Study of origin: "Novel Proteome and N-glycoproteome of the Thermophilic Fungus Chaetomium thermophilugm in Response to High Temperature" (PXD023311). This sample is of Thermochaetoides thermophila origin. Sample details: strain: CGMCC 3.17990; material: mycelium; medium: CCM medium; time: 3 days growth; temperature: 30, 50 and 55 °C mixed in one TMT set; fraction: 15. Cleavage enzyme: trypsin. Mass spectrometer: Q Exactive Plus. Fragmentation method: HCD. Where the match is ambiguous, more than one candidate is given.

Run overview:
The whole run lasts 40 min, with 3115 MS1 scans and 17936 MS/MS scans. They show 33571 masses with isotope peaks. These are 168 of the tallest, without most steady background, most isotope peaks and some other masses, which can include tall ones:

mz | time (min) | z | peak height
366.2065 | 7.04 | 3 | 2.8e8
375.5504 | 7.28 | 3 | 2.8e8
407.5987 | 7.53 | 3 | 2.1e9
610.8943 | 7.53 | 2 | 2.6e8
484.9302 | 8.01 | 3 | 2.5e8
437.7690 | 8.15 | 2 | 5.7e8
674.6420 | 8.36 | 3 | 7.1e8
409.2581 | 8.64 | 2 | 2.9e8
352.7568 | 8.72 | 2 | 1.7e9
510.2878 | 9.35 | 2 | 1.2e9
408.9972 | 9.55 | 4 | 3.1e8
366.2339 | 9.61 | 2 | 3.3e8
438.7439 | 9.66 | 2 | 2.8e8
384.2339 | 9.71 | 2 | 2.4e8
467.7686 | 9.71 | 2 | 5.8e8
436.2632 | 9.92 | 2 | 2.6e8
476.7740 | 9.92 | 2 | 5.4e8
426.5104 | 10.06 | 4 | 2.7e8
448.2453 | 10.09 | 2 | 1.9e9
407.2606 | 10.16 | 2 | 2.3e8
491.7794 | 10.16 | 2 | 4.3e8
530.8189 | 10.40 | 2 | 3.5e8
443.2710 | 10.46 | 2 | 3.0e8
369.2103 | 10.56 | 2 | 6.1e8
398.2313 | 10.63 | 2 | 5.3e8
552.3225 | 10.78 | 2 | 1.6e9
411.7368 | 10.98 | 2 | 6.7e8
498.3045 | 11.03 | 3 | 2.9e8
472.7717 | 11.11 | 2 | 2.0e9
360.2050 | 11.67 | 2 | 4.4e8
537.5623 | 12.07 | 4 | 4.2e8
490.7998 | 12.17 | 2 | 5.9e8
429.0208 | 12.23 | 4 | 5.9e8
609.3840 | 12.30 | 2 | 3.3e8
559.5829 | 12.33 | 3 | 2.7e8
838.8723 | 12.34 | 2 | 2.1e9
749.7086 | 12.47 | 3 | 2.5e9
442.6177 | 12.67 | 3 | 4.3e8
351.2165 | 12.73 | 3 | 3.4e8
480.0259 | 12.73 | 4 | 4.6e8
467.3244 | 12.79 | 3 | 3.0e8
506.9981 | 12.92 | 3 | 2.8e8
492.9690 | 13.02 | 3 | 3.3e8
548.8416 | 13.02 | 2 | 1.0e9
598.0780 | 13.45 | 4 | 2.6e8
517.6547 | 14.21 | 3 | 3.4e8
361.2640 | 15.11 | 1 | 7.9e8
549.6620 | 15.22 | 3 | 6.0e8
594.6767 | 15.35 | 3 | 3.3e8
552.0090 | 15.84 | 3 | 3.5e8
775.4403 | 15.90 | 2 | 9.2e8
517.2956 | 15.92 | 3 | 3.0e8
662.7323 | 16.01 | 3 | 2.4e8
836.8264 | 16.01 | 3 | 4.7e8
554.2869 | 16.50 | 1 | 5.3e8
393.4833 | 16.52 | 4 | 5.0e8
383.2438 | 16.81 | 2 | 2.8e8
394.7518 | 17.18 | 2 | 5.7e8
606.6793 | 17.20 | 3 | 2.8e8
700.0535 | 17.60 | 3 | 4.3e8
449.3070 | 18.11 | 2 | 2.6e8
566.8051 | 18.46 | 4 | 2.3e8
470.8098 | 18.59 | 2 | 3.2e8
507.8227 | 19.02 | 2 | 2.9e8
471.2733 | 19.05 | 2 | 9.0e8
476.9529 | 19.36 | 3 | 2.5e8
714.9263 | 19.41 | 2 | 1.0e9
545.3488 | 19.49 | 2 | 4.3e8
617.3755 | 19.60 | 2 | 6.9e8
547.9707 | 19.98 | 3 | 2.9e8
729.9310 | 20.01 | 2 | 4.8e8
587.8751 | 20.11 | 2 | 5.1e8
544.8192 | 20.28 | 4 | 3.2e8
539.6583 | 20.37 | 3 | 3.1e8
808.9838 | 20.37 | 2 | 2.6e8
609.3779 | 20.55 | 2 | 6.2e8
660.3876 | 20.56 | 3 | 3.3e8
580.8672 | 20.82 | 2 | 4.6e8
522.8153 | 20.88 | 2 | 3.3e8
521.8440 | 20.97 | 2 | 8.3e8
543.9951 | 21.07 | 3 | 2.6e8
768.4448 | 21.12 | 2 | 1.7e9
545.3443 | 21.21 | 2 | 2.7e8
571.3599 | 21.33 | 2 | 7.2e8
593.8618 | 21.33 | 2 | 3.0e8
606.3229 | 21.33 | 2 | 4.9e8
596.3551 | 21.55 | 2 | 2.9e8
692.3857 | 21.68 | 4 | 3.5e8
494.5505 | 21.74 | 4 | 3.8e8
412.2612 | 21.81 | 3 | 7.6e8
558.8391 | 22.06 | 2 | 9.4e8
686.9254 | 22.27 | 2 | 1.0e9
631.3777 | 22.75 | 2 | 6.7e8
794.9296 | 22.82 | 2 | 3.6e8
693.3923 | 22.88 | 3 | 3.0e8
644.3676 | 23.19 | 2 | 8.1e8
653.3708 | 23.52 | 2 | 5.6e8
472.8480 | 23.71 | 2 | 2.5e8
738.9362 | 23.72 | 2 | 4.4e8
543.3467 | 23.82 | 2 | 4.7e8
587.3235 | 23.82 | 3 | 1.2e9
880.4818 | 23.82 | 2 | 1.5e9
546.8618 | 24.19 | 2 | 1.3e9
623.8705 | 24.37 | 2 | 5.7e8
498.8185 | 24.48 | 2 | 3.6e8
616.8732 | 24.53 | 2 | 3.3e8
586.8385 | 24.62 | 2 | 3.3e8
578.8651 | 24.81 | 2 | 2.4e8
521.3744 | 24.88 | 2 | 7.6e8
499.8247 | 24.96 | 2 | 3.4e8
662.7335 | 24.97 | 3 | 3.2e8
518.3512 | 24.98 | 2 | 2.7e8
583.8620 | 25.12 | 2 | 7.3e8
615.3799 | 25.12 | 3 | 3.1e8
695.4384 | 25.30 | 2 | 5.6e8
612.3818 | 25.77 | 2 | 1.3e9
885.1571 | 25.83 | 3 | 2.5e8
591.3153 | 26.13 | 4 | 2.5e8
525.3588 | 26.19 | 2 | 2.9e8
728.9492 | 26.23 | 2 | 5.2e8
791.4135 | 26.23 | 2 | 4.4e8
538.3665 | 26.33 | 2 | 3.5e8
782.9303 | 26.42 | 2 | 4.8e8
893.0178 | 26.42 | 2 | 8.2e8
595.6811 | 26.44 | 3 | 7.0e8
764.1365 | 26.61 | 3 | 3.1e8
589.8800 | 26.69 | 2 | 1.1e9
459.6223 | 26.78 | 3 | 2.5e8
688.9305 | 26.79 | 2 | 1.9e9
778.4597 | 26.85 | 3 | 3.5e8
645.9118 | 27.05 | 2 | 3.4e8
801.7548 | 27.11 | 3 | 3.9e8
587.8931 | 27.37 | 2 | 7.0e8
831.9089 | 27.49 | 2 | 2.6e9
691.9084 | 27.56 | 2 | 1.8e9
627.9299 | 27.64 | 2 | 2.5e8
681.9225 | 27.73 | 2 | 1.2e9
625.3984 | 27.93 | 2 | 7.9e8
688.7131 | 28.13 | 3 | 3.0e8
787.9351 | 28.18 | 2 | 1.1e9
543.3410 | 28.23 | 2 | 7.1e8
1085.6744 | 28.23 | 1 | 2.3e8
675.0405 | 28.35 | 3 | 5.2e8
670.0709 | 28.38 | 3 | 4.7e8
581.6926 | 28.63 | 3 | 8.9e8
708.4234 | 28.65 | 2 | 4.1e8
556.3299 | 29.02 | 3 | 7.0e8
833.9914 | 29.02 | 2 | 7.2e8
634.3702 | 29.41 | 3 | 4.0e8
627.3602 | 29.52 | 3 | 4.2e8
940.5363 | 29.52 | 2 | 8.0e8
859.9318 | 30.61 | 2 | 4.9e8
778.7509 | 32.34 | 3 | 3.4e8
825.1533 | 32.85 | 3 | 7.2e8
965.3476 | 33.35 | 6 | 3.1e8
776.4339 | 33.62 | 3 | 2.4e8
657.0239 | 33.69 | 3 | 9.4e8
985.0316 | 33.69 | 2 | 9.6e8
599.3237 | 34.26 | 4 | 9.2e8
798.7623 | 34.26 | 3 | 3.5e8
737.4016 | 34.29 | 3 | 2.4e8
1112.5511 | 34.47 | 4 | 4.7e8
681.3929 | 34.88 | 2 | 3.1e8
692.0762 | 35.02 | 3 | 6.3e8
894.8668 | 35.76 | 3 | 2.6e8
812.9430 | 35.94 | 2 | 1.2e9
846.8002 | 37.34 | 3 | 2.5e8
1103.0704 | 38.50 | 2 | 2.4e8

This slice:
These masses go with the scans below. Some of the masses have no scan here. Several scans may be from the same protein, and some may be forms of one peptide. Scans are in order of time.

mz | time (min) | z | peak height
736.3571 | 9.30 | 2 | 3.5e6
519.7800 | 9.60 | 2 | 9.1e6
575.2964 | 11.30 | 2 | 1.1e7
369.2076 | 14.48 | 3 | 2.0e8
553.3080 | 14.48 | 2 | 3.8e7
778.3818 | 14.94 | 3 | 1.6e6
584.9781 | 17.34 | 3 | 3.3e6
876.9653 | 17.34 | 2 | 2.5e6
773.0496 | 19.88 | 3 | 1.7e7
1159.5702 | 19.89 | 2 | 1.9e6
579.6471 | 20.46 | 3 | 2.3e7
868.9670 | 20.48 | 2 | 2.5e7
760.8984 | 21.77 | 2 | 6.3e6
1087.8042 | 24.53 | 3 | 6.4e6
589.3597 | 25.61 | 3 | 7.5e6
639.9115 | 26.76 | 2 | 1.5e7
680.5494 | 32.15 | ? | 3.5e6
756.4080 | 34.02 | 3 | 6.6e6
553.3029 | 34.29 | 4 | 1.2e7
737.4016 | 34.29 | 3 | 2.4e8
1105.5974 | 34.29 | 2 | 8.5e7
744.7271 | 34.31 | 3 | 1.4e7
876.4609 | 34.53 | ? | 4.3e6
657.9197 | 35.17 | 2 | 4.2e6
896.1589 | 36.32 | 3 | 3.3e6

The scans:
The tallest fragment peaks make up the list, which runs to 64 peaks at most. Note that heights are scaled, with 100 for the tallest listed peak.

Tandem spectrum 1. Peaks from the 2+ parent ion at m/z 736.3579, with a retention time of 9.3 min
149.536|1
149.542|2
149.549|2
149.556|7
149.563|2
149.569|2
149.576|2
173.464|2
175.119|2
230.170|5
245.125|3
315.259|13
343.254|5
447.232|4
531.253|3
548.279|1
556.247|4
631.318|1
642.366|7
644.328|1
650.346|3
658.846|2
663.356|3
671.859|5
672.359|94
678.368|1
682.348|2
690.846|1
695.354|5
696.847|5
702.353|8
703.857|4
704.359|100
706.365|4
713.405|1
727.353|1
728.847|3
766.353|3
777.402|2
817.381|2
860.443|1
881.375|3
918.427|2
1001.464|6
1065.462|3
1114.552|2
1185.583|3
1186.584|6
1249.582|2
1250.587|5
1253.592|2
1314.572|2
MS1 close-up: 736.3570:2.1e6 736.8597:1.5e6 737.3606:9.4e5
Fragment ions: 175.119 [y1 +R], 447.232 [y4 +GQS], 548.279 [y5 +T], 766.353 [y7 +AM[+15.9949]], 881.375 [y8 +D], 343.254 [b1 +[+229.1629]-I], 706.365 [b4 +M[+15.9949]TD], 777.402 [b5 +A], 245.125 [y2-17], 531.253 [y5-17], 631.318 [y6-64], 702.353 [y7-64], 817.381 [y8-64], 918.427 [y9-64], 1065.462 [y10-64], 642.366 [b4-64], 713.405 [b5-64], 860.443 [b6-64], 315.259 [a1], 678.368 [a4], 704.359 [precursor-64^2], 727.353 [precursor-18^2], 230.170 [whole tag]
Proposed sequence: [+229.1629]-IM[+15.9949]TDAM[+15.9949]TGQSR (fairly high)
Source protein: RRM domain-containing protein (CTHT_0055850, G0SC42, Chaetomium thermophilum)

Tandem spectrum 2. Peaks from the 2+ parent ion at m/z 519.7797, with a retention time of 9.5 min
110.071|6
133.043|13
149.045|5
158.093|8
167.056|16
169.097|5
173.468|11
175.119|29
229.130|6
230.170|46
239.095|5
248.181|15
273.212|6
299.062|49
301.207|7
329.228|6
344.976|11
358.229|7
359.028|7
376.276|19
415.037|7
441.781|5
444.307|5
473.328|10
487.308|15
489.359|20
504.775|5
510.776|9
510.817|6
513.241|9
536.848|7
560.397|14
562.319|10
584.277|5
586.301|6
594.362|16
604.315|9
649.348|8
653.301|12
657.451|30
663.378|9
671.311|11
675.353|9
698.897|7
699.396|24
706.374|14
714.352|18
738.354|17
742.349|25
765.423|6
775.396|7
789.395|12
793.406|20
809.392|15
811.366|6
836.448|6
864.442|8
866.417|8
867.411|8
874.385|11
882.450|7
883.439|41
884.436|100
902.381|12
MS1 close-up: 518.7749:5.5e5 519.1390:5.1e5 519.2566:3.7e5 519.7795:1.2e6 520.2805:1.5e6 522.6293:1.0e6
Fragment ions: 175.119 [y1 +R], 738.354 [y8], 301.207 [b1 +[+229.1629]-A], 358.229 [b2 +G], 562.319 [b4 +GF], 649.348 [b5 +S], 706.374 [b6 +G], 793.406 [b7 +S], 864.442 [b8 +A], 158.093 [y1-17], 229.130 [y2-17], 775.396 [b7-18], 273.212 [a1], 836.448 [a8], 510.776 [precursor-18^2], 230.170 [whole tag]
Proposed sequence: [+229.1629]-AGGFSGSAR (high)
Source protein: LysM domain-containing protein (CTHT_0025200, G0S5W8, Chaetomium thermophilum)

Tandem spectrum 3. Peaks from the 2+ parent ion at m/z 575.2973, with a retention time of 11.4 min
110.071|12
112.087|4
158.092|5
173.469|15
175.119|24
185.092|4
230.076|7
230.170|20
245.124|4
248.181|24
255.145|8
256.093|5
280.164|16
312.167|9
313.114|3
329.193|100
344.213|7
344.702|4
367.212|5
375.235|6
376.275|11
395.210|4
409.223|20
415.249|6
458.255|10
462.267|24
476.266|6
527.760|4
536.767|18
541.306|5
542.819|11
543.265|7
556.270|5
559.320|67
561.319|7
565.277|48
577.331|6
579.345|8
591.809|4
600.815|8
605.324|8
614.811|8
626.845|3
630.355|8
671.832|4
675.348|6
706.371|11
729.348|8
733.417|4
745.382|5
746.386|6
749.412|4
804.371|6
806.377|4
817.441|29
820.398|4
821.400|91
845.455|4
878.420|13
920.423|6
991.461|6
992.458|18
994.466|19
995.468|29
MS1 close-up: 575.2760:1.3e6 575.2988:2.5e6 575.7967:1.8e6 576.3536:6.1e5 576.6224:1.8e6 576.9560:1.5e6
Fragment ions: 175.119 [y1 +R], 329.193 [y3 +GP], 806.377 [y7], 344.213 [b1 +[+229.1629]-N], 458.255 [b2 +N], 605.324 [b3 +F], 706.371 [b4 +T], 821.400 [b5 +D], 878.420 [b6 +G], 158.092 [y1-17], 255.145 [y2-17], 312.167 [y3-17], 804.371 [b5-17], 577.331 [a3], 112.087 [R-17 immonium], 230.170 [whole tag]
Proposed sequence: [+229.1629]-NNFTDGPR (high)
Source protein: Putative recessive suppressor of secretory protein (CTHT_0073800, G0SHY3, Chaetomium thermophilum)

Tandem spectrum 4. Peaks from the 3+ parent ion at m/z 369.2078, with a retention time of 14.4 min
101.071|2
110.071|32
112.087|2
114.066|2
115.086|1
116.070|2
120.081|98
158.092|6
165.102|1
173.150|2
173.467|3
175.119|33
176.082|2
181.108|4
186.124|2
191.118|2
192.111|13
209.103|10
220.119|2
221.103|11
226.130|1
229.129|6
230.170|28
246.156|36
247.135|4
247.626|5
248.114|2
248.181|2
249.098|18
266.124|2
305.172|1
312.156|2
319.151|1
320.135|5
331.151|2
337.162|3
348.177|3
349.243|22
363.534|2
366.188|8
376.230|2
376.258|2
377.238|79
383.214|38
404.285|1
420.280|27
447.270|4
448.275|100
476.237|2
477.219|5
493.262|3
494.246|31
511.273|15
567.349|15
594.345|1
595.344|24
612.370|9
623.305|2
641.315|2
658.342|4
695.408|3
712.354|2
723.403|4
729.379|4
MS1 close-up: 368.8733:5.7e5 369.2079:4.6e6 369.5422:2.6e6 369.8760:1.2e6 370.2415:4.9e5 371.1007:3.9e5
Fragment ions: 175.119 [y1 +R], 246.156 [y2 +A], 383.214 [y3 +H], 192.111 [y3^2], 511.273 [y4 +Q], 658.342 [y5 +F], 220.119 [y5^3], 729.379 [y6 +A], 377.238 [b1 +[+229.1629]-F], 448.275 [b2 +A], 595.344 [b3 +F], 723.403 [b4 +Q], 158.092 [y1-17], 229.129 [y2-17], 366.188 [y3-17], 493.262 [y4-18], 494.246 [y4-17], 247.626 [y4-17^2], 641.315 [y5-17], 712.354 [y6-17], 349.243 [a1], 420.280 [a2], 567.349 [a3], 695.408 [a4], 363.534 [precursor-17^3], 181.108 [internal-HA-28], 209.103 [internal-HA], 266.124 [internal-QH], 337.162 [internal-QHA], 101.071 [Q immonium], 110.071 [H immonium], 112.087 [R-17 immonium], 120.081 [F immonium], 230.170 [whole tag]
Proposed sequence: [+229.1629]-FAFQHAR (high)
Source protein: Isocitrate dehydrogenase [NAD] subunit 2, mitochondrial (CTHT_0033640, G0S5U4, Chaetomium thermophilum)

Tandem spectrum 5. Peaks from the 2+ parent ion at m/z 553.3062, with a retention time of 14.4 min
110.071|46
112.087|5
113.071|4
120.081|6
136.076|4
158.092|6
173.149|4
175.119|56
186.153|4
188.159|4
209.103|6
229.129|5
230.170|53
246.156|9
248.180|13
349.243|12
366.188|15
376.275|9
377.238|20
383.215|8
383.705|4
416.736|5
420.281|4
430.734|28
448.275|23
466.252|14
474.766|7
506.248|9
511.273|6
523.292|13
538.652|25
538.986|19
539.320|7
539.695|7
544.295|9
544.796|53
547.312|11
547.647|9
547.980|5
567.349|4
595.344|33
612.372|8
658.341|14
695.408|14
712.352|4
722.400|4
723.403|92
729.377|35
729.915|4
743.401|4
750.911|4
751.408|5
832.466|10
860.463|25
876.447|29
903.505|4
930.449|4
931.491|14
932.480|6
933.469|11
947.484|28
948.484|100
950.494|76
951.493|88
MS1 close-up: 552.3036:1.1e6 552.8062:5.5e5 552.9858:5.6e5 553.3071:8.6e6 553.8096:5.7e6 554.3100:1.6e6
The same neutral mass as scan 4, in a different charge state and at about the same time. Shared peaks include scan 4's b3, b4, y1, y2, y3, y4, y5 and y6.
Fragment ions: 175.119 [y1 +R], 246.156 [y2 +A], 383.215 [y3 +H], 511.273 [y4 +Q], 658.341 [y5 +F], 729.377 [y6 +A], 377.238 [b1 +[+229.1629]-F], 448.275 [b2 +A], 595.344 [b3 +F], 723.403 [b4 +Q], 860.463 [b5 +H], 430.734 [b5^2], 931.491 [b6 +A], 466.252 [b6^2], 158.092 [y1-17], 229.129 [y2-17], 366.188 [y3-17], 712.352 [y6-17], 349.243 [a1], 420.281 [a2], 567.349 [a3], 695.408 [a4], 832.466 [a5], 903.505 [a6], 544.796 [precursor-17^2], 209.103 [internal-HA], 110.071 [H immonium], 112.087 [R-17 immonium], 120.081 [F immonium], 230.170 [whole tag]
Proposed sequence: [+229.1629]-FAFQHAR (high)
Source protein: Isocitrate dehydrogenase [NAD] subunit 2, mitochondrial (CTHT_0033640, G0S5U4, Chaetomium thermophilum)

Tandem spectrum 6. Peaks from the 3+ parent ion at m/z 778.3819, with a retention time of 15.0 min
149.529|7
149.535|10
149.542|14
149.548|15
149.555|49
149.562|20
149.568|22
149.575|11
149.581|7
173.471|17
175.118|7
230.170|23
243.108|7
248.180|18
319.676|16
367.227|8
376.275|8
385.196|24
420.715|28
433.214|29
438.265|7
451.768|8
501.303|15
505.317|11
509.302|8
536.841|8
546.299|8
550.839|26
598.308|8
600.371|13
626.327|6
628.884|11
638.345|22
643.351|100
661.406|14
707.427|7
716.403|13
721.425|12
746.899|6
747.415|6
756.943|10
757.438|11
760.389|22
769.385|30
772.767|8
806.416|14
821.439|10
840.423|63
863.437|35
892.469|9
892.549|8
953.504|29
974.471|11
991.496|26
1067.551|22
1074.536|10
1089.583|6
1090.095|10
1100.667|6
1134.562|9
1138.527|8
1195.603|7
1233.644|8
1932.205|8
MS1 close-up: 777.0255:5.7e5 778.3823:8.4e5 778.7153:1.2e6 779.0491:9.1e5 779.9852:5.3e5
Fragment ions: 175.118 [y1 +R], 433.214 [y4 +GNS], 546.299 [y5 +I], 643.351 [y6 +P], 806.416 [y7 +Y], 863.437 [y8 +G], 991.496 [y9 +Q], 1138.527 [y10 +M[+15.9949]], 367.227 [b1 +[+229.1629]-H], 438.265 [b2 +A], 509.302 [b3 +A], 638.345 [b4 +E], 319.676 [b4^2], 769.385 [b5 +M], 385.196 [b5^2], 840.423 [b6 +A], 420.715 [b6^2], 953.504 [b7 +I], 1067.551 [b8 +N], 1195.603 [b9 +Q], 598.308 [b9^2], 626.327 [y6-17], 974.471 [y9-17], 1074.536 [y10-64], 243.108 [internal-NQ], 230.170 [whole tag]
Proposed sequence: [+229.1629]-HAAEMAINQM[+15.9949]QGYPIGNSR (high)
Source protein: RRM domain-containing protein (CTHT_0055850, G0SC42, Chaetomium thermophilum)

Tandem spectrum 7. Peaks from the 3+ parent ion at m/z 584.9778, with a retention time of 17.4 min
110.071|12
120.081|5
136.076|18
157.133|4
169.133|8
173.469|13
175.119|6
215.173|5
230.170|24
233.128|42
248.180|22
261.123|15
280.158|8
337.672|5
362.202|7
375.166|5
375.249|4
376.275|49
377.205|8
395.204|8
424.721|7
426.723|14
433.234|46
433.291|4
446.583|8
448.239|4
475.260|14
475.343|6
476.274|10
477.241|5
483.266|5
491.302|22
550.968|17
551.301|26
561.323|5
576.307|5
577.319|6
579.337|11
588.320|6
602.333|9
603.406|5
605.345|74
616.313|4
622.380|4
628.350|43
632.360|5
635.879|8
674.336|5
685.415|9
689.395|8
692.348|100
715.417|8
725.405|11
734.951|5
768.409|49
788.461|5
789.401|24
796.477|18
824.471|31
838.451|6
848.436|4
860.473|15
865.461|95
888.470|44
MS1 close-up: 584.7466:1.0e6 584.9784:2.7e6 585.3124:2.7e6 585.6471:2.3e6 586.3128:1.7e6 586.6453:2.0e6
Fragment ions: 376.275 [y1 +K[+229.1629]], 491.302 [y2 +D], 605.345 [y3 +N], 768.409 [y4 +Y], 865.461 [y5 +P], 433.234 [y5^2], 377.205 [b1 +[+229.1629]-M[+15.9949]], 476.274 [b2 +V], 577.319 [b3 +T], 692.348 [b4 +D], 789.401 [b5 +P], 888.470 [b6 +V], 588.320 [y3-17], 848.436 [y5-17], 424.721 [y5-17^2], 628.350 [b4-64], 674.336 [b4-18], 725.405 [b5-64], 824.471 [b6-64], 860.473 [a6], 233.128 [internal-PY-28], 261.123 [internal-PY], 375.166 [internal-PYN], 136.076 [Y immonium], 230.170 [whole tag]
Proposed sequence: [+229.1629]-M[+15.9949]VTDPVPYNDK[+229.1629] (high)
Source protein: Isocitrate dehydrogenase [NAD] subunit 2, mitochondrial (CTHT_0033640, G0S5U4, Chaetomium thermophilum)

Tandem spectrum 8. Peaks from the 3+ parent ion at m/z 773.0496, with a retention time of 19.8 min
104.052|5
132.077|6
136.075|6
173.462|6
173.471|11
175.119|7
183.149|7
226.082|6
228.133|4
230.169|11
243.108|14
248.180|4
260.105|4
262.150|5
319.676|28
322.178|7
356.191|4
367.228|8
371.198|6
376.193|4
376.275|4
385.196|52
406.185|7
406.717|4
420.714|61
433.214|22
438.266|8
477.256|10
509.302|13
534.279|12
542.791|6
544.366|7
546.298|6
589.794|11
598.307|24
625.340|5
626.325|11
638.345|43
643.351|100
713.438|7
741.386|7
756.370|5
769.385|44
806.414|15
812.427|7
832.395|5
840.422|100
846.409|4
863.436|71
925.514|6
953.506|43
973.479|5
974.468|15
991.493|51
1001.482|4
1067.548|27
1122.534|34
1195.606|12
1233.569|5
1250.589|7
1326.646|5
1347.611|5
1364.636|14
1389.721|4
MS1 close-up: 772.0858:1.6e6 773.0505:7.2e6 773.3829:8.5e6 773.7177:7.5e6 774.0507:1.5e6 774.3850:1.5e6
Compared with scan 6, the neutral mass is about 16.00 Da lighter. Recurring here: scan 6's b9^2, y1, y4, y5, y6, y7, y8 and y9. Moved by the same mass: scan 6's y10 to 1122.534.
Fragment ions: 175.119 [y1 +R], 262.150 [y2 +S], 376.193 [y3 +N], 433.214 [y4 +G], 546.298 [y5 +I], 643.351 [y6 +P], 322.178 [y6^2], 806.414 [y7 +Y], 863.436 [y8 +G], 991.493 [y9 +Q], 1122.534 [y10 +M], 1250.589 [y11 +Q], 1364.636 [y12 +N], 367.228 [b1 +[+229.1629]-H], 438.266 [b2 +A], 509.302 [b3 +A], 638.345 [b4 +E], 319.676 [b4^2], 769.385 [b5 +M], 385.196 [b5^2], 840.422 [b6 +A], 420.714 [b6^2], 953.506 [b7 +I], 477.256 [b7^2], 1067.548 [b8 +N], 534.279 [b8^2], 1195.606 [b9 +Q], 598.307 [b9^2], 1326.646 [b10 +M], 756.370 [b12^2 +QG], 625.340 [y6-18], 626.325 [y6-17], 846.409 [y8-17], 973.479 [y9-18], 974.468 [y9-17], 1233.569 [y11-17], 1347.611 [y12-17], 589.794 [b9-17^2], 741.386 [a5], 812.427 [a6], 925.514 [a7], 228.133 [internal-IN], 243.108 [internal-NQ], 260.105 [internal-QM], 356.191 [internal-INQ], 104.052 [M immonium], 136.075 [Y immonium], 230.169 [whole tag]
Proposed sequence: [+229.1629]-HAAEMAINQMQGYPIGNSR (high)
Source protein: RRM domain-containing protein (CTHT_0055850, G0SC42, Chaetomium thermophilum)

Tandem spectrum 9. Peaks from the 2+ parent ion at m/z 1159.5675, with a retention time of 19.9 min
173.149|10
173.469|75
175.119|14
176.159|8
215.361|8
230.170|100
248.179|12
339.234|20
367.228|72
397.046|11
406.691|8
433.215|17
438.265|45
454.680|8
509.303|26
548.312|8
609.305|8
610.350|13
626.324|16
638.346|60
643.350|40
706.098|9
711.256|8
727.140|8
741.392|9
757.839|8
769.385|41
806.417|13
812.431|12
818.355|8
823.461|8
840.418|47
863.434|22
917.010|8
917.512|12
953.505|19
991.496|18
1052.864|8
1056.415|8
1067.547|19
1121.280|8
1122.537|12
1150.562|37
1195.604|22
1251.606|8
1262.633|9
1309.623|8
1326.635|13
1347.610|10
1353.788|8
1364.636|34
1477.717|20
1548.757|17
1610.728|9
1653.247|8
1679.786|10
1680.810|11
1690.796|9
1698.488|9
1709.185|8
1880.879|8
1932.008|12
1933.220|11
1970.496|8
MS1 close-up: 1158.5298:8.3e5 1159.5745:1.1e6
Fragment ions: 175.119 [y1 +R], 433.215 [y4 +GNS], 643.350 [y6 +PI], 806.417 [y7 +Y], 863.434 [y8 +G], 991.496 [y9 +Q], 1122.537 [y10 +M], 1364.636 [y12 +NQ], 1477.717 [y13 +I], 1548.757 [y14 +A], 1679.786 [y15 +M], 367.228 [b1 +[+229.1629]-H], 438.265 [b2 +A], 509.303 [b3 +A], 638.346 [b4 +E], 769.385 [b5 +M], 840.418 [b6 +A], 953.505 [b7 +I], 1067.547 [b8 +N], 1195.604 [b9 +Q], 1326.635 [b10 +M], 626.324 [y6-17], 1347.610 [y12-17], 1309.623 [b10-17], 339.234 [a1], 610.350 [a4], 741.392 [a5], 812.431 [a6], 1150.562 [precursor-17^2], 230.170 [whole tag]
Proposed sequence: [+229.1629]-HAAEMAINQMQGYPIGNSR via the M+1 peak (high)
Source protein: RRM domain-containing protein (CTHT_0055850, G0SC42, Chaetomium thermophilum)

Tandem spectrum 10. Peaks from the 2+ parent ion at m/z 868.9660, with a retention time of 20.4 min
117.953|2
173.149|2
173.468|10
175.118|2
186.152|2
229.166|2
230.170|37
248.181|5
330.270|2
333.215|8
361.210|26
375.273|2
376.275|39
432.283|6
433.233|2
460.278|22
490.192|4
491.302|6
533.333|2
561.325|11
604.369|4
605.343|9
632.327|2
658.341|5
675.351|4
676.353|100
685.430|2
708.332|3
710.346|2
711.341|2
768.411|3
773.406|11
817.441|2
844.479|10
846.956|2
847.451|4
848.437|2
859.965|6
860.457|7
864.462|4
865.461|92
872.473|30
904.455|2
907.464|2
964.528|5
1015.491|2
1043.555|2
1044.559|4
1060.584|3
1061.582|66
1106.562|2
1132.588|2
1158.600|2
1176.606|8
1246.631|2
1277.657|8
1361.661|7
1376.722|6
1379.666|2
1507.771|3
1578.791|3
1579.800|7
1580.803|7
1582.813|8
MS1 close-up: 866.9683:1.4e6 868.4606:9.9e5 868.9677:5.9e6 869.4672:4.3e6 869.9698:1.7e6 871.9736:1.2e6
Relative to scan 7, the neutral mass is about 15.99 Da lighter. The peaks in common include that scan's y1, y2, y3, y4, y5 and y5^2. Moved by the same mass: that scan's b1 to 361.210, b2 to 460.278, b3 to 561.325, b4 to 676.353, b5 to 773.406.
Fragment ions: 376.275 [y1 +K[+229.1629]], 491.302 [y2 +D], 605.343 [y3 +N], 768.411 [y4 +Y], 865.461 [y5 +P], 433.233 [y5^2], 964.528 [y6 +V], 1061.582 [y7 +P], 1176.606 [y8 +D], 1277.657 [y9 +T], 1376.722 [y10 +V], 361.210 [b1 +[+229.1629]-M], 460.278 [b2 +V], 561.325 [b3 +T], 676.353 [b4 +D], 773.406 [b5 +P], 872.473 [b6 +V], 1132.588 [b8 +PY], 1246.631 [b9 +N], 1361.661 [b10 +D], 847.451 [y5-18], 848.437 [y5-17], 1044.559 [y7-17], 1158.600 [y8-18], 658.341 [b4-18], 333.215 [a1], 432.283 [a2], 533.333 [a3], 844.479 [a6], 859.965 [precursor-18^2], 860.457 [precursor-17^2], 490.192 [internal-PYND], 230.170 [whole tag]
Proposed sequence: [+229.1629]-MVTDPVPYNDK[+229.1629] (high)
Source protein: Isocitrate dehydrogenase [NAD] subunit 2, mitochondrial (CTHT_0033640, G0S5U4, Chaetomium thermophilum)

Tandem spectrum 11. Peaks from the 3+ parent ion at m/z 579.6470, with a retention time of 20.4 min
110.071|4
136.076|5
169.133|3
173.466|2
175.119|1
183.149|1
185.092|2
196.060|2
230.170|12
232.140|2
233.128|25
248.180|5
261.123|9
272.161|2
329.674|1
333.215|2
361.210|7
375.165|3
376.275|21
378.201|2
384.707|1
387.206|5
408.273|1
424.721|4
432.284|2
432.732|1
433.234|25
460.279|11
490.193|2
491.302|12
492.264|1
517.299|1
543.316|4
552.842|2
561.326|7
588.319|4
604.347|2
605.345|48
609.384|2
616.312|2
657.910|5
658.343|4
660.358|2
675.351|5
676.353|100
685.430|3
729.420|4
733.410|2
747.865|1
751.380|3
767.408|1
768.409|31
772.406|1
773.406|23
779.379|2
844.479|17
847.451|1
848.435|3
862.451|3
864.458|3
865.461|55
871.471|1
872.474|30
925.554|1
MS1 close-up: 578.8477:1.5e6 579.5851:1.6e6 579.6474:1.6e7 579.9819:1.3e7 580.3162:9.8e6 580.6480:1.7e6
Same neutral mass as scan 10, in a different charge state and at about the same time. Shared peaks include scan 10's b5, b6, y1, y2, y3, y4, y5 and y5^2.
Fragment ions: 376.275 [y1 +K[+229.1629]], 491.302 [y2 +D], 605.345 [y3 +N], 768.409 [y4 +Y], 384.707 [y4^2], 865.461 [y5 +P], 433.234 [y5^2], 361.210 [b1 +[+229.1629]-M], 460.279 [b2 +V], 561.326 [b3 +T], 676.353 [b4 +D], 773.406 [b5 +P], 872.474 [b6 +V], 588.319 [y3-17], 751.380 [y4-17], 847.451 [y5-18], 848.435 [y5-17], 424.721 [y5-17^2], 543.316 [b3-18], 658.343 [b4-18], 333.215 [a1], 432.284 [a2], 844.479 [a6], 233.128 [internal-PY-28], 261.123 [internal-PY], 375.165 [internal-PYN], 490.193 [internal-PYND], 136.076 [Y immonium], 230.170 [whole tag]
Proposed sequence: [+229.1629]-MVTDPVPYNDK[+229.1629] (high)
Source protein: Isocitrate dehydrogenase [NAD] subunit 2, mitochondrial (CTHT_0033640, G0S5U4, Chaetomium thermophilum)

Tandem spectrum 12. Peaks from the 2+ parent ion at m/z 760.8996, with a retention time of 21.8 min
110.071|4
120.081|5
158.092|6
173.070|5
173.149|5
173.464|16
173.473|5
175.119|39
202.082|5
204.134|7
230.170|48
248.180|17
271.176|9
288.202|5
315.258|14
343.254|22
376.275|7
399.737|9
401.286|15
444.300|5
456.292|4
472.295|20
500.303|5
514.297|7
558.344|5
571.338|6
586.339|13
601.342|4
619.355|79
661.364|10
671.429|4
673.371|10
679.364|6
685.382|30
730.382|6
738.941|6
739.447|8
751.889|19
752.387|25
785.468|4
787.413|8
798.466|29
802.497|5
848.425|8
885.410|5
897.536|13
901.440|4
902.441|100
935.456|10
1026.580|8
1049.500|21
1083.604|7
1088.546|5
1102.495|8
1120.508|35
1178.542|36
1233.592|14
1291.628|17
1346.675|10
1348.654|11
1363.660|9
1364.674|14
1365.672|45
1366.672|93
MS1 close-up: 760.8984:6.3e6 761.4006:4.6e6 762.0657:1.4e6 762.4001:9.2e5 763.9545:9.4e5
Fragment ions: 175.119 [y1 +R], 288.202 [y2 +L], 401.286 [y3 +I], 619.355 [y4 +W[+31.9898]], 848.425 [y7 +GGD], 935.456 [y8 +S], 1049.500 [y9 +N], 1178.542 [y10 +E], 343.254 [b1 +[+229.1629]-L], 472.295 [b2 +E], 586.339 [b3 +N], 673.371 [b4 +S], 787.413 [b6 +GG], 902.441 [b7 +D], 1120.508 [b8 +W[+31.9898]], 1233.592 [b9 +I], 1346.675 [b10 +L], 158.092 [y1-17], 271.176 [y2-17], 601.342 [y4-18], 885.410 [b7-17], 1102.495 [b8-18], 315.258 [a1], 444.300 [a2], 558.344 [a3], 751.889 [precursor-18^2], 752.387 [precursor-17^2], 202.082 [internal-NS], 230.170 [whole tag]
Proposed sequence: [+229.1629]-LENSGGDW[+31.9898]ILR (fairly high)
Source protein: LysM domain-containing protein (CTHT_0025200, G0S5W8, Chaetomium thermophilum)

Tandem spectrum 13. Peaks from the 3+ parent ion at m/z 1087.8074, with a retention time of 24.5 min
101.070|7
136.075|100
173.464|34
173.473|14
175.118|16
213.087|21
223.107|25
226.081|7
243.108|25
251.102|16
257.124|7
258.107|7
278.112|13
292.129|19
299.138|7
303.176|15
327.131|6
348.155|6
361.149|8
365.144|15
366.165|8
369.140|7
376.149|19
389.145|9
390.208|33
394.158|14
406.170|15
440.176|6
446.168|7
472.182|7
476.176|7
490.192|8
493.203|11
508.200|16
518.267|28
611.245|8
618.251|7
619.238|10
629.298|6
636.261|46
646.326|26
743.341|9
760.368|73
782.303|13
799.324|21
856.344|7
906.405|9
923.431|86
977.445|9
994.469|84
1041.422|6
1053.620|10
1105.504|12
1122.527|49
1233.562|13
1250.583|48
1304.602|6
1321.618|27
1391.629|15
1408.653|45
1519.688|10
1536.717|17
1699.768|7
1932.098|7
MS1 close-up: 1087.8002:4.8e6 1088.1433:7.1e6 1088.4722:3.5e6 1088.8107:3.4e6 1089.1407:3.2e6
Fragment ions: 175.118 [y1 +R], 303.176 [y2 +Q], 390.208 [y3 +S], 518.267 [y4 +Q], 646.326 [y5 +Q], 760.368 [y6 +N], 923.431 [y7 +Y], 994.469 [y8 +A], 1122.527 [y9 +Q], 1250.583 [y10 +Q], 1321.618 [y11 +A], 1408.653 [y12 +S], 1536.717 [y13 +Q], 1699.768 [y14 +Y], 394.158 [b3 +[+42.0106]-TSY], 508.200 [b4 +N], 636.261 [b5 +Q], 799.324 [b6 +Y], 856.344 [b7 +G], 1041.422 [b9 +QG], 629.298 [y5-17], 743.341 [y6-17], 906.405 [y7-17], 977.445 [y8-17], 1105.504 [y9-17], 1233.562 [y10-17], 1304.602 [y11-17], 1391.629 [y12-17], 1519.688 [y13-17], 213.087 [b2-18], 376.149 [b3-18], 490.192 [b4-18], 618.251 [b5-18], 619.238 [b5-17], 782.303 [b6-17], 366.165 [a3], 223.107 [internal-SY-28], 243.108 [internal-NQ], 251.102 [internal-SY], 257.124 [internal-QQ], 258.107 [internal-GEA], 278.112 [internal-YN], 292.129 [internal-QY], 299.138 [internal-YY-28], 327.131 [internal-YY], 365.144 [internal-SYN], 406.170 [internal-YNQ], 493.203 [internal-SYNQ], 101.070 [Q immonium], 136.075 [Y immonium]
Proposed sequence: [+42.0106]-TSYNQYGQGEAASYYQSAQQAYNQQSQR (high)
Source protein: LysM domain-containing protein (CTHT_0025200, G0S5W8, Chaetomium thermophilum)

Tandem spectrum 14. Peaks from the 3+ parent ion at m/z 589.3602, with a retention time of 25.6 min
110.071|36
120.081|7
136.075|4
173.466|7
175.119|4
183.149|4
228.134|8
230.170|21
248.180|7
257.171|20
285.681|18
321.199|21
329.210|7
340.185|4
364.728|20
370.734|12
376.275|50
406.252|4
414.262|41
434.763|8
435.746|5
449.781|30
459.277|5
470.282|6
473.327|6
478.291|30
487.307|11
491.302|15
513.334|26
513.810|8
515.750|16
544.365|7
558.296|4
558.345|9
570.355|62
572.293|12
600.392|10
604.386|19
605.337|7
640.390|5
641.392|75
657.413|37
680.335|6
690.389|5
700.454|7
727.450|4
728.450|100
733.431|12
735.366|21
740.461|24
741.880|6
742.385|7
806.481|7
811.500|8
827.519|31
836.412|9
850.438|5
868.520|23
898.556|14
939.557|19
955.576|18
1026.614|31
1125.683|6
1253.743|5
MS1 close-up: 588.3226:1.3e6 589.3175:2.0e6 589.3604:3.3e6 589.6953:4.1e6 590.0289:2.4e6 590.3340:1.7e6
Fragment ions: 376.275 [y1 +K[+229.1629]], 513.334 [y2 +H], 257.171 [y2^2], 570.355 [y3 +G], 285.681 [y3^2], 641.392 [y4 +A], 321.199 [y4^2], 740.461 [y5 +V], 370.734 [y5^2], 811.500 [y6 +A], 406.252 [y6^2], 868.520 [y7 +G], 434.763 [y7^2], 939.557 [y8 +A], 470.282 [y8^2], 640.390 [y12^2], 487.307 [b3 +[+229.1629]-GTV], 600.392 [b4 +L], 657.413 [b5 +G], 728.450 [b6 +A], 827.519 [b7 +V], 898.556 [b8 +A], 955.576 [b9 +G], 1026.614 [b10 +A], 1125.683 [b11 +V], 1253.743 [b13 +AG], 700.454 [a6], 228.134 [internal-GAV], 110.071 [H immonium], 230.170 [whole tag]
Proposed sequence: [+229.1629]-GTVLGAVAGAVAGHK[+229.1629] (high)
Source protein: LysM domain-containing protein (CTHT_0025200, G0S5W8, Chaetomium thermophilum)

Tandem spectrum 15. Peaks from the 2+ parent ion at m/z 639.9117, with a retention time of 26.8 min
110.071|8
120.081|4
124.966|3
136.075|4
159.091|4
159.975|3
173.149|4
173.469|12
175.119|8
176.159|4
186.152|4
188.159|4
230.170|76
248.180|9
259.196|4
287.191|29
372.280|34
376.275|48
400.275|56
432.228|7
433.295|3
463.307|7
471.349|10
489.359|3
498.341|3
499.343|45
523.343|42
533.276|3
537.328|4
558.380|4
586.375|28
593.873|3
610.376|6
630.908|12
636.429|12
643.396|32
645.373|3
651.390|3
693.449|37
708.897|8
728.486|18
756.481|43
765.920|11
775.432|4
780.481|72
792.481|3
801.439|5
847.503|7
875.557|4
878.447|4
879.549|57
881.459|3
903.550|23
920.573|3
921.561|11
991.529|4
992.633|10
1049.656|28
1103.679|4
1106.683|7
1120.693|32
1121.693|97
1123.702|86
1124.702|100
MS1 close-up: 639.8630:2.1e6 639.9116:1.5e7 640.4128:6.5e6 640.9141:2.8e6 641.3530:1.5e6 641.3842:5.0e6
Fragment ions: 376.275 [y1 +K[+229.1629]], 523.343 [y2 +F], 636.429 [y3 +I], 693.449 [y4 +G], 780.481 [y5 +S], 879.549 [y6 +V], 992.633 [y7 +I], 287.191 [b1 +[+229.1629]-G], 400.275 [b2 +I], 499.343 [b3 +V], 586.375 [b4 +S], 643.396 [b5 +G], 756.481 [b6 +I], 903.550 [b7 +F], 259.196 [a1], 372.280 [a2], 471.349 [a3], 558.380 [a4], 728.486 [a6], 875.557 [a7], 630.908 [precursor-18^2], 120.081 [F immonium], 230.170 [whole tag]
Proposed sequence: [+229.1629]-GIVSGIFK[+229.1629] (high)
Source protein: Putative transcription factor (CTHT_0036900, G0S7M9, Chaetomium thermophilum)

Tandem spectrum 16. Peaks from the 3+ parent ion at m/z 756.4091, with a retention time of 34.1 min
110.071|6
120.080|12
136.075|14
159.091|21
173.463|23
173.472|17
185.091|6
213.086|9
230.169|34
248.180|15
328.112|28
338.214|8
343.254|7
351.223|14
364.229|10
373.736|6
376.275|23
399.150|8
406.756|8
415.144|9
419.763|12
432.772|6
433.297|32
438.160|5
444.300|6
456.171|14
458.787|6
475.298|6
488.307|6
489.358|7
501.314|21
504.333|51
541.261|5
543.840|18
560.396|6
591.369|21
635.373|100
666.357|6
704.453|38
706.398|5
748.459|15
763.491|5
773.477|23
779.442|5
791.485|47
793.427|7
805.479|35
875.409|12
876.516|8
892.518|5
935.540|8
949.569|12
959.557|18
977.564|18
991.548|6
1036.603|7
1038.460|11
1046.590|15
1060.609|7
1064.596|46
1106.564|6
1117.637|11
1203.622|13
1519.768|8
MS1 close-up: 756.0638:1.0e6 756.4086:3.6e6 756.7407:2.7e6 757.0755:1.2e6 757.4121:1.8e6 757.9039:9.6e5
Fragment ions: none made
Proposed sequence: no peptide assigned

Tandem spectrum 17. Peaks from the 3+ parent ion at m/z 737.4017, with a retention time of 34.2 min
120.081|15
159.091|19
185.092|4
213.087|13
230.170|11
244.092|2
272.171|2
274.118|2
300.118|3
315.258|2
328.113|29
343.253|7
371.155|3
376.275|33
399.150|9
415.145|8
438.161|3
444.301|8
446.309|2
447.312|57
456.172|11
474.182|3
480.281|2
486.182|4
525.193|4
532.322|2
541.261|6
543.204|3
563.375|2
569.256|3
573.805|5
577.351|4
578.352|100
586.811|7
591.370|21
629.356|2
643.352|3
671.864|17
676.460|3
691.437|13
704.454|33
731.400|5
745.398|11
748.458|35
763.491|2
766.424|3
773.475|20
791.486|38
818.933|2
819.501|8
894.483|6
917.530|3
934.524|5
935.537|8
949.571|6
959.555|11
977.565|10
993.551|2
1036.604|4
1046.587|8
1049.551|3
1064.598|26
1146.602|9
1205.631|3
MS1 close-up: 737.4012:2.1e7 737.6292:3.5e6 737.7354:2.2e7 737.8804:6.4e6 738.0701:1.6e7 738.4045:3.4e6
Fragment ions: 376.275 [y1 +K[+229.1629]], 447.312 [y2 +A], 578.352 [y3 +M], 691.437 [y4 +I], 748.458 [y5 +G], 819.501 [y6 +A], 934.524 [y7 +D], 1049.551 [y8 +D], 1146.602 [y9 +P], 573.805 [y9^2], 343.253 [b1 +[+229.1629]-I], 444.301 [b2 +T], 591.370 [b3 +F], 704.454 [b4 +L], 791.486 [b5 +S], 977.565 [b6 +W], 1064.598 [b7 +S], 773.475 [b5-18], 959.555 [b6-18], 1046.587 [b7-18], 315.258 [a1], 563.375 [a3], 676.460 [a4], 763.491 [a5], 949.571 [a6], 1036.604 [a7], 731.400 [precursor-18^3], 185.092 [internal-SP], 213.087 [internal-PD], 244.092 [internal-DAG], 274.118 [internal-SW], 300.118 [internal-SPD], 328.113 [internal-PDD], 399.150 [internal-PDDA], 415.145 [internal-SPDD], 456.172 [internal-PDDAG], 569.256 [internal-PDDAGI], 120.081 [F immonium], 159.091 [W immonium], 230.170 [whole tag]
Proposed sequence: [+229.1629]-ITFLSWSPDDAGIMAK[+229.1629] (high)
Source protein: Cofilin (CTHT_0006070, G0RYB2, Chaetomium thermophilum)

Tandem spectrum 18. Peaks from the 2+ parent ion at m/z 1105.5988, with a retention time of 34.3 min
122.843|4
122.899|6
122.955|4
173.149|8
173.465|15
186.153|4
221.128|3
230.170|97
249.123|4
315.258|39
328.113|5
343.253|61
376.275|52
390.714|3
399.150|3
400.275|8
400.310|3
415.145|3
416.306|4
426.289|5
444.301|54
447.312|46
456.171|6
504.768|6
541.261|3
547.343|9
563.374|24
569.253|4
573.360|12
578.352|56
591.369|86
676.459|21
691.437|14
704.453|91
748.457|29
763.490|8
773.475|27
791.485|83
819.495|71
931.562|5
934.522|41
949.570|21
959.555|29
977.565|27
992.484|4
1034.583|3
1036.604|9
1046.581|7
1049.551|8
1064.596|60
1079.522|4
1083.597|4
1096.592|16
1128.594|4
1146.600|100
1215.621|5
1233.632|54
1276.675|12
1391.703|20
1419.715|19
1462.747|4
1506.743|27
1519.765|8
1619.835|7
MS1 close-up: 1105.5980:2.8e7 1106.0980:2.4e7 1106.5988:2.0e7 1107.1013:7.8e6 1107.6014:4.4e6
The same neutral mass as scan 17, at another charge and at about the same time. Recurring here: that scan's y2, y3, y4, y5, y6, y7, y8 and y9.
Fragment ions: 376.275 [y1 +K[+229.1629]], 447.312 [y2 +A], 578.352 [y3 +M], 691.437 [y4 +I], 748.457 [y5 +G], 819.495 [y6 +A], 934.522 [y7 +D], 1049.551 [y8 +D], 1146.600 [y9 +P], 1233.632 [y10 +S], 1419.715 [y11 +W], 1506.743 [y12 +S], 1619.835 [y13 +L], 343.253 [b1 +[+229.1629]-I], 444.301 [b2 +T], 591.369 [b3 +F], 704.453 [b4 +L], 791.485 [b5 +S], 977.565 [b6 +W], 1064.596 [b7 +S], 1276.675 [b9 +PD], 1391.703 [b10 +D], 1462.747 [b11 +A], 1519.765 [b12 +G], 1128.594 [y9-18], 1215.621 [y10-18], 426.289 [b2-18], 573.360 [b3-18], 773.475 [b5-18], 959.555 [b6-18], 1046.581 [b7-18], 315.258 [a1], 416.306 [a2], 563.374 [a3], 676.459 [a4], 763.490 [a5], 949.570 [a6], 1036.604 [a7], 1096.592 [precursor-18^2], 221.128 [internal-TF-28], 249.123 [internal-TF], 328.113 [internal-PDD], 399.150 [internal-PDDA], 415.145 [internal-SPDD], 456.171 [internal-PDDAG], 569.253 [internal-PDDAGI], 230.170 [whole tag]
Proposed sequence: [+229.1629]-ITFLSWSPDDAGIMAK[+229.1629] (high)
Source protein: Cofilin (CTHT_0006070, G0RYB2, Chaetomium thermophilum)

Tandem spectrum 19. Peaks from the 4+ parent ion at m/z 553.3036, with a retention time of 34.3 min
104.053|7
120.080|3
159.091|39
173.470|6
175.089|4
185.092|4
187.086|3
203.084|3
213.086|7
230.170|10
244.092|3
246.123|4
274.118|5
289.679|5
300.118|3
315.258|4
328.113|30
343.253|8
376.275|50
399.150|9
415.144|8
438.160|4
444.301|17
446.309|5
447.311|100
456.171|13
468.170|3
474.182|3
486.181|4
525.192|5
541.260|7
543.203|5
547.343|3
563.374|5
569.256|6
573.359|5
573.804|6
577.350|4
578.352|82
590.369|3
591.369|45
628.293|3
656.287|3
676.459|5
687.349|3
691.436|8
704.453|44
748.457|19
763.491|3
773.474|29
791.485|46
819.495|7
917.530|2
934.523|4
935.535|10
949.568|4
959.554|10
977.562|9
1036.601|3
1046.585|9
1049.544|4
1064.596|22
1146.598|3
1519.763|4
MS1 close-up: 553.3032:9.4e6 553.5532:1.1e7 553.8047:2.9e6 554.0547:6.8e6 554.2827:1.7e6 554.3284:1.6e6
Same neutral mass as scan 17, in a different charge state and at about the same time. The peaks in common include scan 17's y3, y4, y5, y6, y7, y8, y9 and y9^2.
Fragment ions: 376.275 [y1 +K[+229.1629]], 447.311 [y2 +A], 578.352 [y3 +M], 289.679 [y3^2], 691.436 [y4 +I], 748.457 [y5 +G], 819.495 [y6 +A], 934.523 [y7 +D], 1049.544 [y8 +D], 1146.598 [y9 +P], 573.804 [y9^2], 343.253 [b1 +[+229.1629]-I], 444.301 [b2 +T], 591.369 [b3 +F], 704.453 [b4 +L], 791.485 [b5 +S], 977.562 [b6 +W], 1064.596 [b7 +S], 1519.763 [b12], 573.359 [b3-18], 773.474 [b5-18], 959.554 [b6-18], 1046.585 [b7-18], 315.258 [a1], 563.374 [a3], 676.459 [a4], 763.491 [a5], 949.568 [a6], 1036.601 [a7], 175.089 [internal-MA-28], 185.092 [internal-SP], 203.084 [internal-MA], 213.086 [internal-PD], 244.092 [internal-DAG], 246.123 [internal-SW-28], 274.118 [internal-SW], 300.118 [internal-SPD], 328.113 [internal-PDD], 399.150 [internal-PDDA], 415.144 [internal-SPDD], 456.171 [internal-PDDAG], 569.256 [internal-PDDAGI], 104.053 [M immonium], 120.080 [F immonium], 159.091 [W immonium], 230.170 [whole tag]
Proposed sequence: [+229.1629]-ITFLSWSPDDAGIMAK[+229.1629] (high)
Source protein: Cofilin (CTHT_0006070, G0RYB2, Chaetomium thermophilum)

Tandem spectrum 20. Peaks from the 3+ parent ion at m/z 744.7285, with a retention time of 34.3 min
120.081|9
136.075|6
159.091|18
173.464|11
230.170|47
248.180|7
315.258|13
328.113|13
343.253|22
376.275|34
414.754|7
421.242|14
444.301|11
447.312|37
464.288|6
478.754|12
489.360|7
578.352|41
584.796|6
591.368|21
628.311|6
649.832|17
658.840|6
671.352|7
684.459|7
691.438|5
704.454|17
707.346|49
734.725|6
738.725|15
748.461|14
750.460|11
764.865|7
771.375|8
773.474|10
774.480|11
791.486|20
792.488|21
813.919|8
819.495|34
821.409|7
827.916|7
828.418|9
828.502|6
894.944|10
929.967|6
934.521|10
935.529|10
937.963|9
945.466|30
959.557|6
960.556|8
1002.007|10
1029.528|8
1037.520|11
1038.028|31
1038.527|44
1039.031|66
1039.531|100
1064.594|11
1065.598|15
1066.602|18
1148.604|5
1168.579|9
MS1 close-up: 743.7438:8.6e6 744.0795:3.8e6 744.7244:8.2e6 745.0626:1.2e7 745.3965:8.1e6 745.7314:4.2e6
Against scan 19, this peptide measures about 21.98 Da heavier. The peaks in common include scan 19's b7, y1, y2, y3, y4, y5, y6 and y7. Shifted by that mass, divided by the ion's charge: scan 19's y9 to 1168.579, y9^2 to 584.796.
Fragment ions: 376.275 [y1 +K[+229.1629]], 447.312 [y2 +A], 578.352 [y3 +M], 691.438 [y4 +I], 748.461 [y5 +G], 819.495 [y6 +A], 934.521 [y7 +D], 1168.579 [y9 +PD[+21.9819]], 584.796 [y9^2], 628.311 [y10^2 +S], 764.865 [y12^2 +SW], 821.409 [y13^2 +L], 894.944 [y14^2 +F], 945.466 [y15^2 +T], 343.253 [b1 +[+229.1629]-I], 444.301 [b2 +T], 591.368 [b3 +F], 704.454 [b4 +L], 791.486 [b5 +S], 1064.594 [b7 +WS], 773.474 [b5-18], 959.557 [b6-18], 315.258 [a1], 738.725 [precursor-18^3], 120.081 [F immonium], 159.091 [W immonium], 230.170 [whole tag], 935.529 [y7 iso1]
Proposed sequence: [+229.1629]-ITFLSWSPDDAGIMAK[+229.1629] with a sodium ion in place of a proton (+21.982 Da) (unlocalised) (fairly high)
Source protein: Cofilin (CTHT_0006070, G0RYB2, Chaetomium thermophilum)

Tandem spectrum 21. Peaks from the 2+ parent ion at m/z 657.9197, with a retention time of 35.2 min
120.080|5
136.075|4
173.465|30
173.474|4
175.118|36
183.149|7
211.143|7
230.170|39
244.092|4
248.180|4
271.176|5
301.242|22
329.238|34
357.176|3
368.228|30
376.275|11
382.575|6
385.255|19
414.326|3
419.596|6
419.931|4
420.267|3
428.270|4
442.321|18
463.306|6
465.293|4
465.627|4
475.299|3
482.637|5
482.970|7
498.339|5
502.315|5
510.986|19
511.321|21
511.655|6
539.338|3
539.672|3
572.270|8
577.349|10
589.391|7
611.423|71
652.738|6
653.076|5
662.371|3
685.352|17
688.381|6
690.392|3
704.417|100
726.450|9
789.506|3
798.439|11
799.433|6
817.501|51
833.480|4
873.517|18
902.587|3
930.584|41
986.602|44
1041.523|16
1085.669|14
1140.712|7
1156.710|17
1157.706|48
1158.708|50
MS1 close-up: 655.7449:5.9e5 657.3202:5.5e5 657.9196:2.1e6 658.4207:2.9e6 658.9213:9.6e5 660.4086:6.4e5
Fragment ions: 175.118 [y1 +R], 385.255 [y3 +PL], 498.339 [y4 +I], 611.423 [y5 +I], 726.450 [y6 +D], 873.517 [y7 +F], 986.602 [y8 +L], 329.238 [b1 +[+229.1629]-V], 442.321 [b2 +L], 589.391 [b3 +F], 704.417 [b4 +D], 817.501 [b5 +I], 930.584 [b6 +I], 1140.712 [b8 +PL], 271.176 [y2-17], 368.228 [y3-17], 301.242 [a1], 414.326 [a2], 789.506 [a5], 902.587 [a6], 183.149 [internal-IP-28], 211.143 [internal-IP], 120.080 [F immonium], 230.170 [whole tag]
Proposed sequence: [+229.1629]-VLFDIIPLR (high)
Source protein: Uncharacterized protein (CTHT_0055120, G0SBX3, Chaetomium thermophilum)

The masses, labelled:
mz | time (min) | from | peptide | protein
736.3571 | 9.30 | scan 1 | [+229.1629]-IM[+15.9949]TDAM[+15.9949]TGQSR | RRM domain-containing protein (G0SC42)
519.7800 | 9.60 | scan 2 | [+229.1629]-AGGFSGSAR | LysM domain-containing protein (G0S5W8)
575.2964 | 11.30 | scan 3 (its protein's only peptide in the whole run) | [+229.1629]-NNFTDGPR | Putative recessive suppressor of secretory protein (G0SHY3) (rests on one peptide)
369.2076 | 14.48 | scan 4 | [+229.1629]-FAFQHAR | Isocitrate dehydrogenase [NAD] subunit 2, mitochondrial (G0S5U4)
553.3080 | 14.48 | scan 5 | [+229.1629]-FAFQHAR | Isocitrate dehydrogenase [NAD] subunit 2, mitochondrial (G0S5U4)
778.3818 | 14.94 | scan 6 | [+229.1629]-HAAEMAINQM[+15.9949]QGYPIGNSR | RRM domain-containing protein (G0SC42)
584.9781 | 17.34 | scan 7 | [+229.1629]-M[+15.9949]VTDPVPYNDK[+229.1629] | Isocitrate dehydrogenase [NAD] subunit 2, mitochondrial (G0S5U4)
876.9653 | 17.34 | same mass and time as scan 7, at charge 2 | [+229.1629]-M[+15.9949]VTDPVPYNDK[+229.1629] | Isocitrate dehydrogenase [NAD] subunit 2, mitochondrial (G0S5U4)
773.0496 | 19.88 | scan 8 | [+229.1629]-HAAEMAINQMQGYPIGNSR | RRM domain-containing protein (G0SC42)
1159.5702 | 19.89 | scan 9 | [+229.1629]-HAAEMAINQMQGYPIGNSR via the M+1 peak | RRM domain-containing protein (G0SC42)
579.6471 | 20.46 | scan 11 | [+229.1629]-MVTDPVPYNDK[+229.1629] | Isocitrate dehydrogenase [NAD] subunit 2, mitochondrial (G0S5U4)
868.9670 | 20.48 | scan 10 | [+229.1629]-MVTDPVPYNDK[+229.1629] | Isocitrate dehydrogenase [NAD] subunit 2, mitochondrial (G0S5U4)
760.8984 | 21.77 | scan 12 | [+229.1629]-LENSGGDW[+31.9898]ILR | LysM domain-containing protein (G0S5W8)
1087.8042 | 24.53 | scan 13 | [+42.0106]-TSYNQYGQGEAASYYQSAQQAYNQQSQR | LysM domain-containing protein (G0S5W8)
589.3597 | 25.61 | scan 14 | [+229.1629]-GTVLGAVAGAVAGHK[+229.1629] | LysM domain-containing protein (G0S5W8)
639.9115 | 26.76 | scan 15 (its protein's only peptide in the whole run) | [+229.1629]-GIVSGIFK[+229.1629] | Putative transcription factor (G0S7M9) (rests on one peptide)
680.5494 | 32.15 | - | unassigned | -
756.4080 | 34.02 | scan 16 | unassigned | -
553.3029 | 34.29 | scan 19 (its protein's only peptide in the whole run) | [+229.1629]-ITFLSWSPDDAGIMAK[+229.1629] | Cofilin (G0RYB2) (rests on one peptide)
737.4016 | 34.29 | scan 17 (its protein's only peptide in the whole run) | [+229.1629]-ITFLSWSPDDAGIMAK[+229.1629] | Cofilin (G0RYB2) (rests on one peptide)
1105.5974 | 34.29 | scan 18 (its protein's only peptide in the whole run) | [+229.1629]-ITFLSWSPDDAGIMAK[+229.1629] | Cofilin (G0RYB2) (rests on one peptide)
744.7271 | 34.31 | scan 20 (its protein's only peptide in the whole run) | [+229.1629]-ITFLSWSPDDAGIMAK[+229.1629] plus a sodium ion in place of a proton (+21.982 Da), site not determined | Cofilin (G0RYB2) (rests on one peptide)
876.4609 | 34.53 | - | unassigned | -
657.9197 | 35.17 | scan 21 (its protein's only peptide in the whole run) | [+229.1629]-VLFDIIPLR | Uncharacterized protein (G0SBX3) (rests on one peptide)
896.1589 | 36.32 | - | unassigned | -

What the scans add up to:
- Scans 1, 6, 8 and 9: 2 peptides of RRM domain-containing protein (CTHT_0055850, G0SC42, Chaetomium thermophilum). These scans cover residues 166-176 and 315-333 of its 393 residues.
- Scans 2, 12, 13 and 14: 4 peptides of LysM domain-containing protein (CTHT_0025200, G0S5W8, Chaetomium thermophilum). These scans cover residues 2-29, 73-87, 151-159 and 163-173 of its 327 residues.
- Scans 4, 5, 7, 10 and 11: 2 peptides of Isocitrate dehydrogenase [NAD] subunit 2, mitochondrial (CTHT_0033640, G0S5U4, Chaetomium thermophilum). These scans cover residues 201-207 and 258-268 of its 382 residues.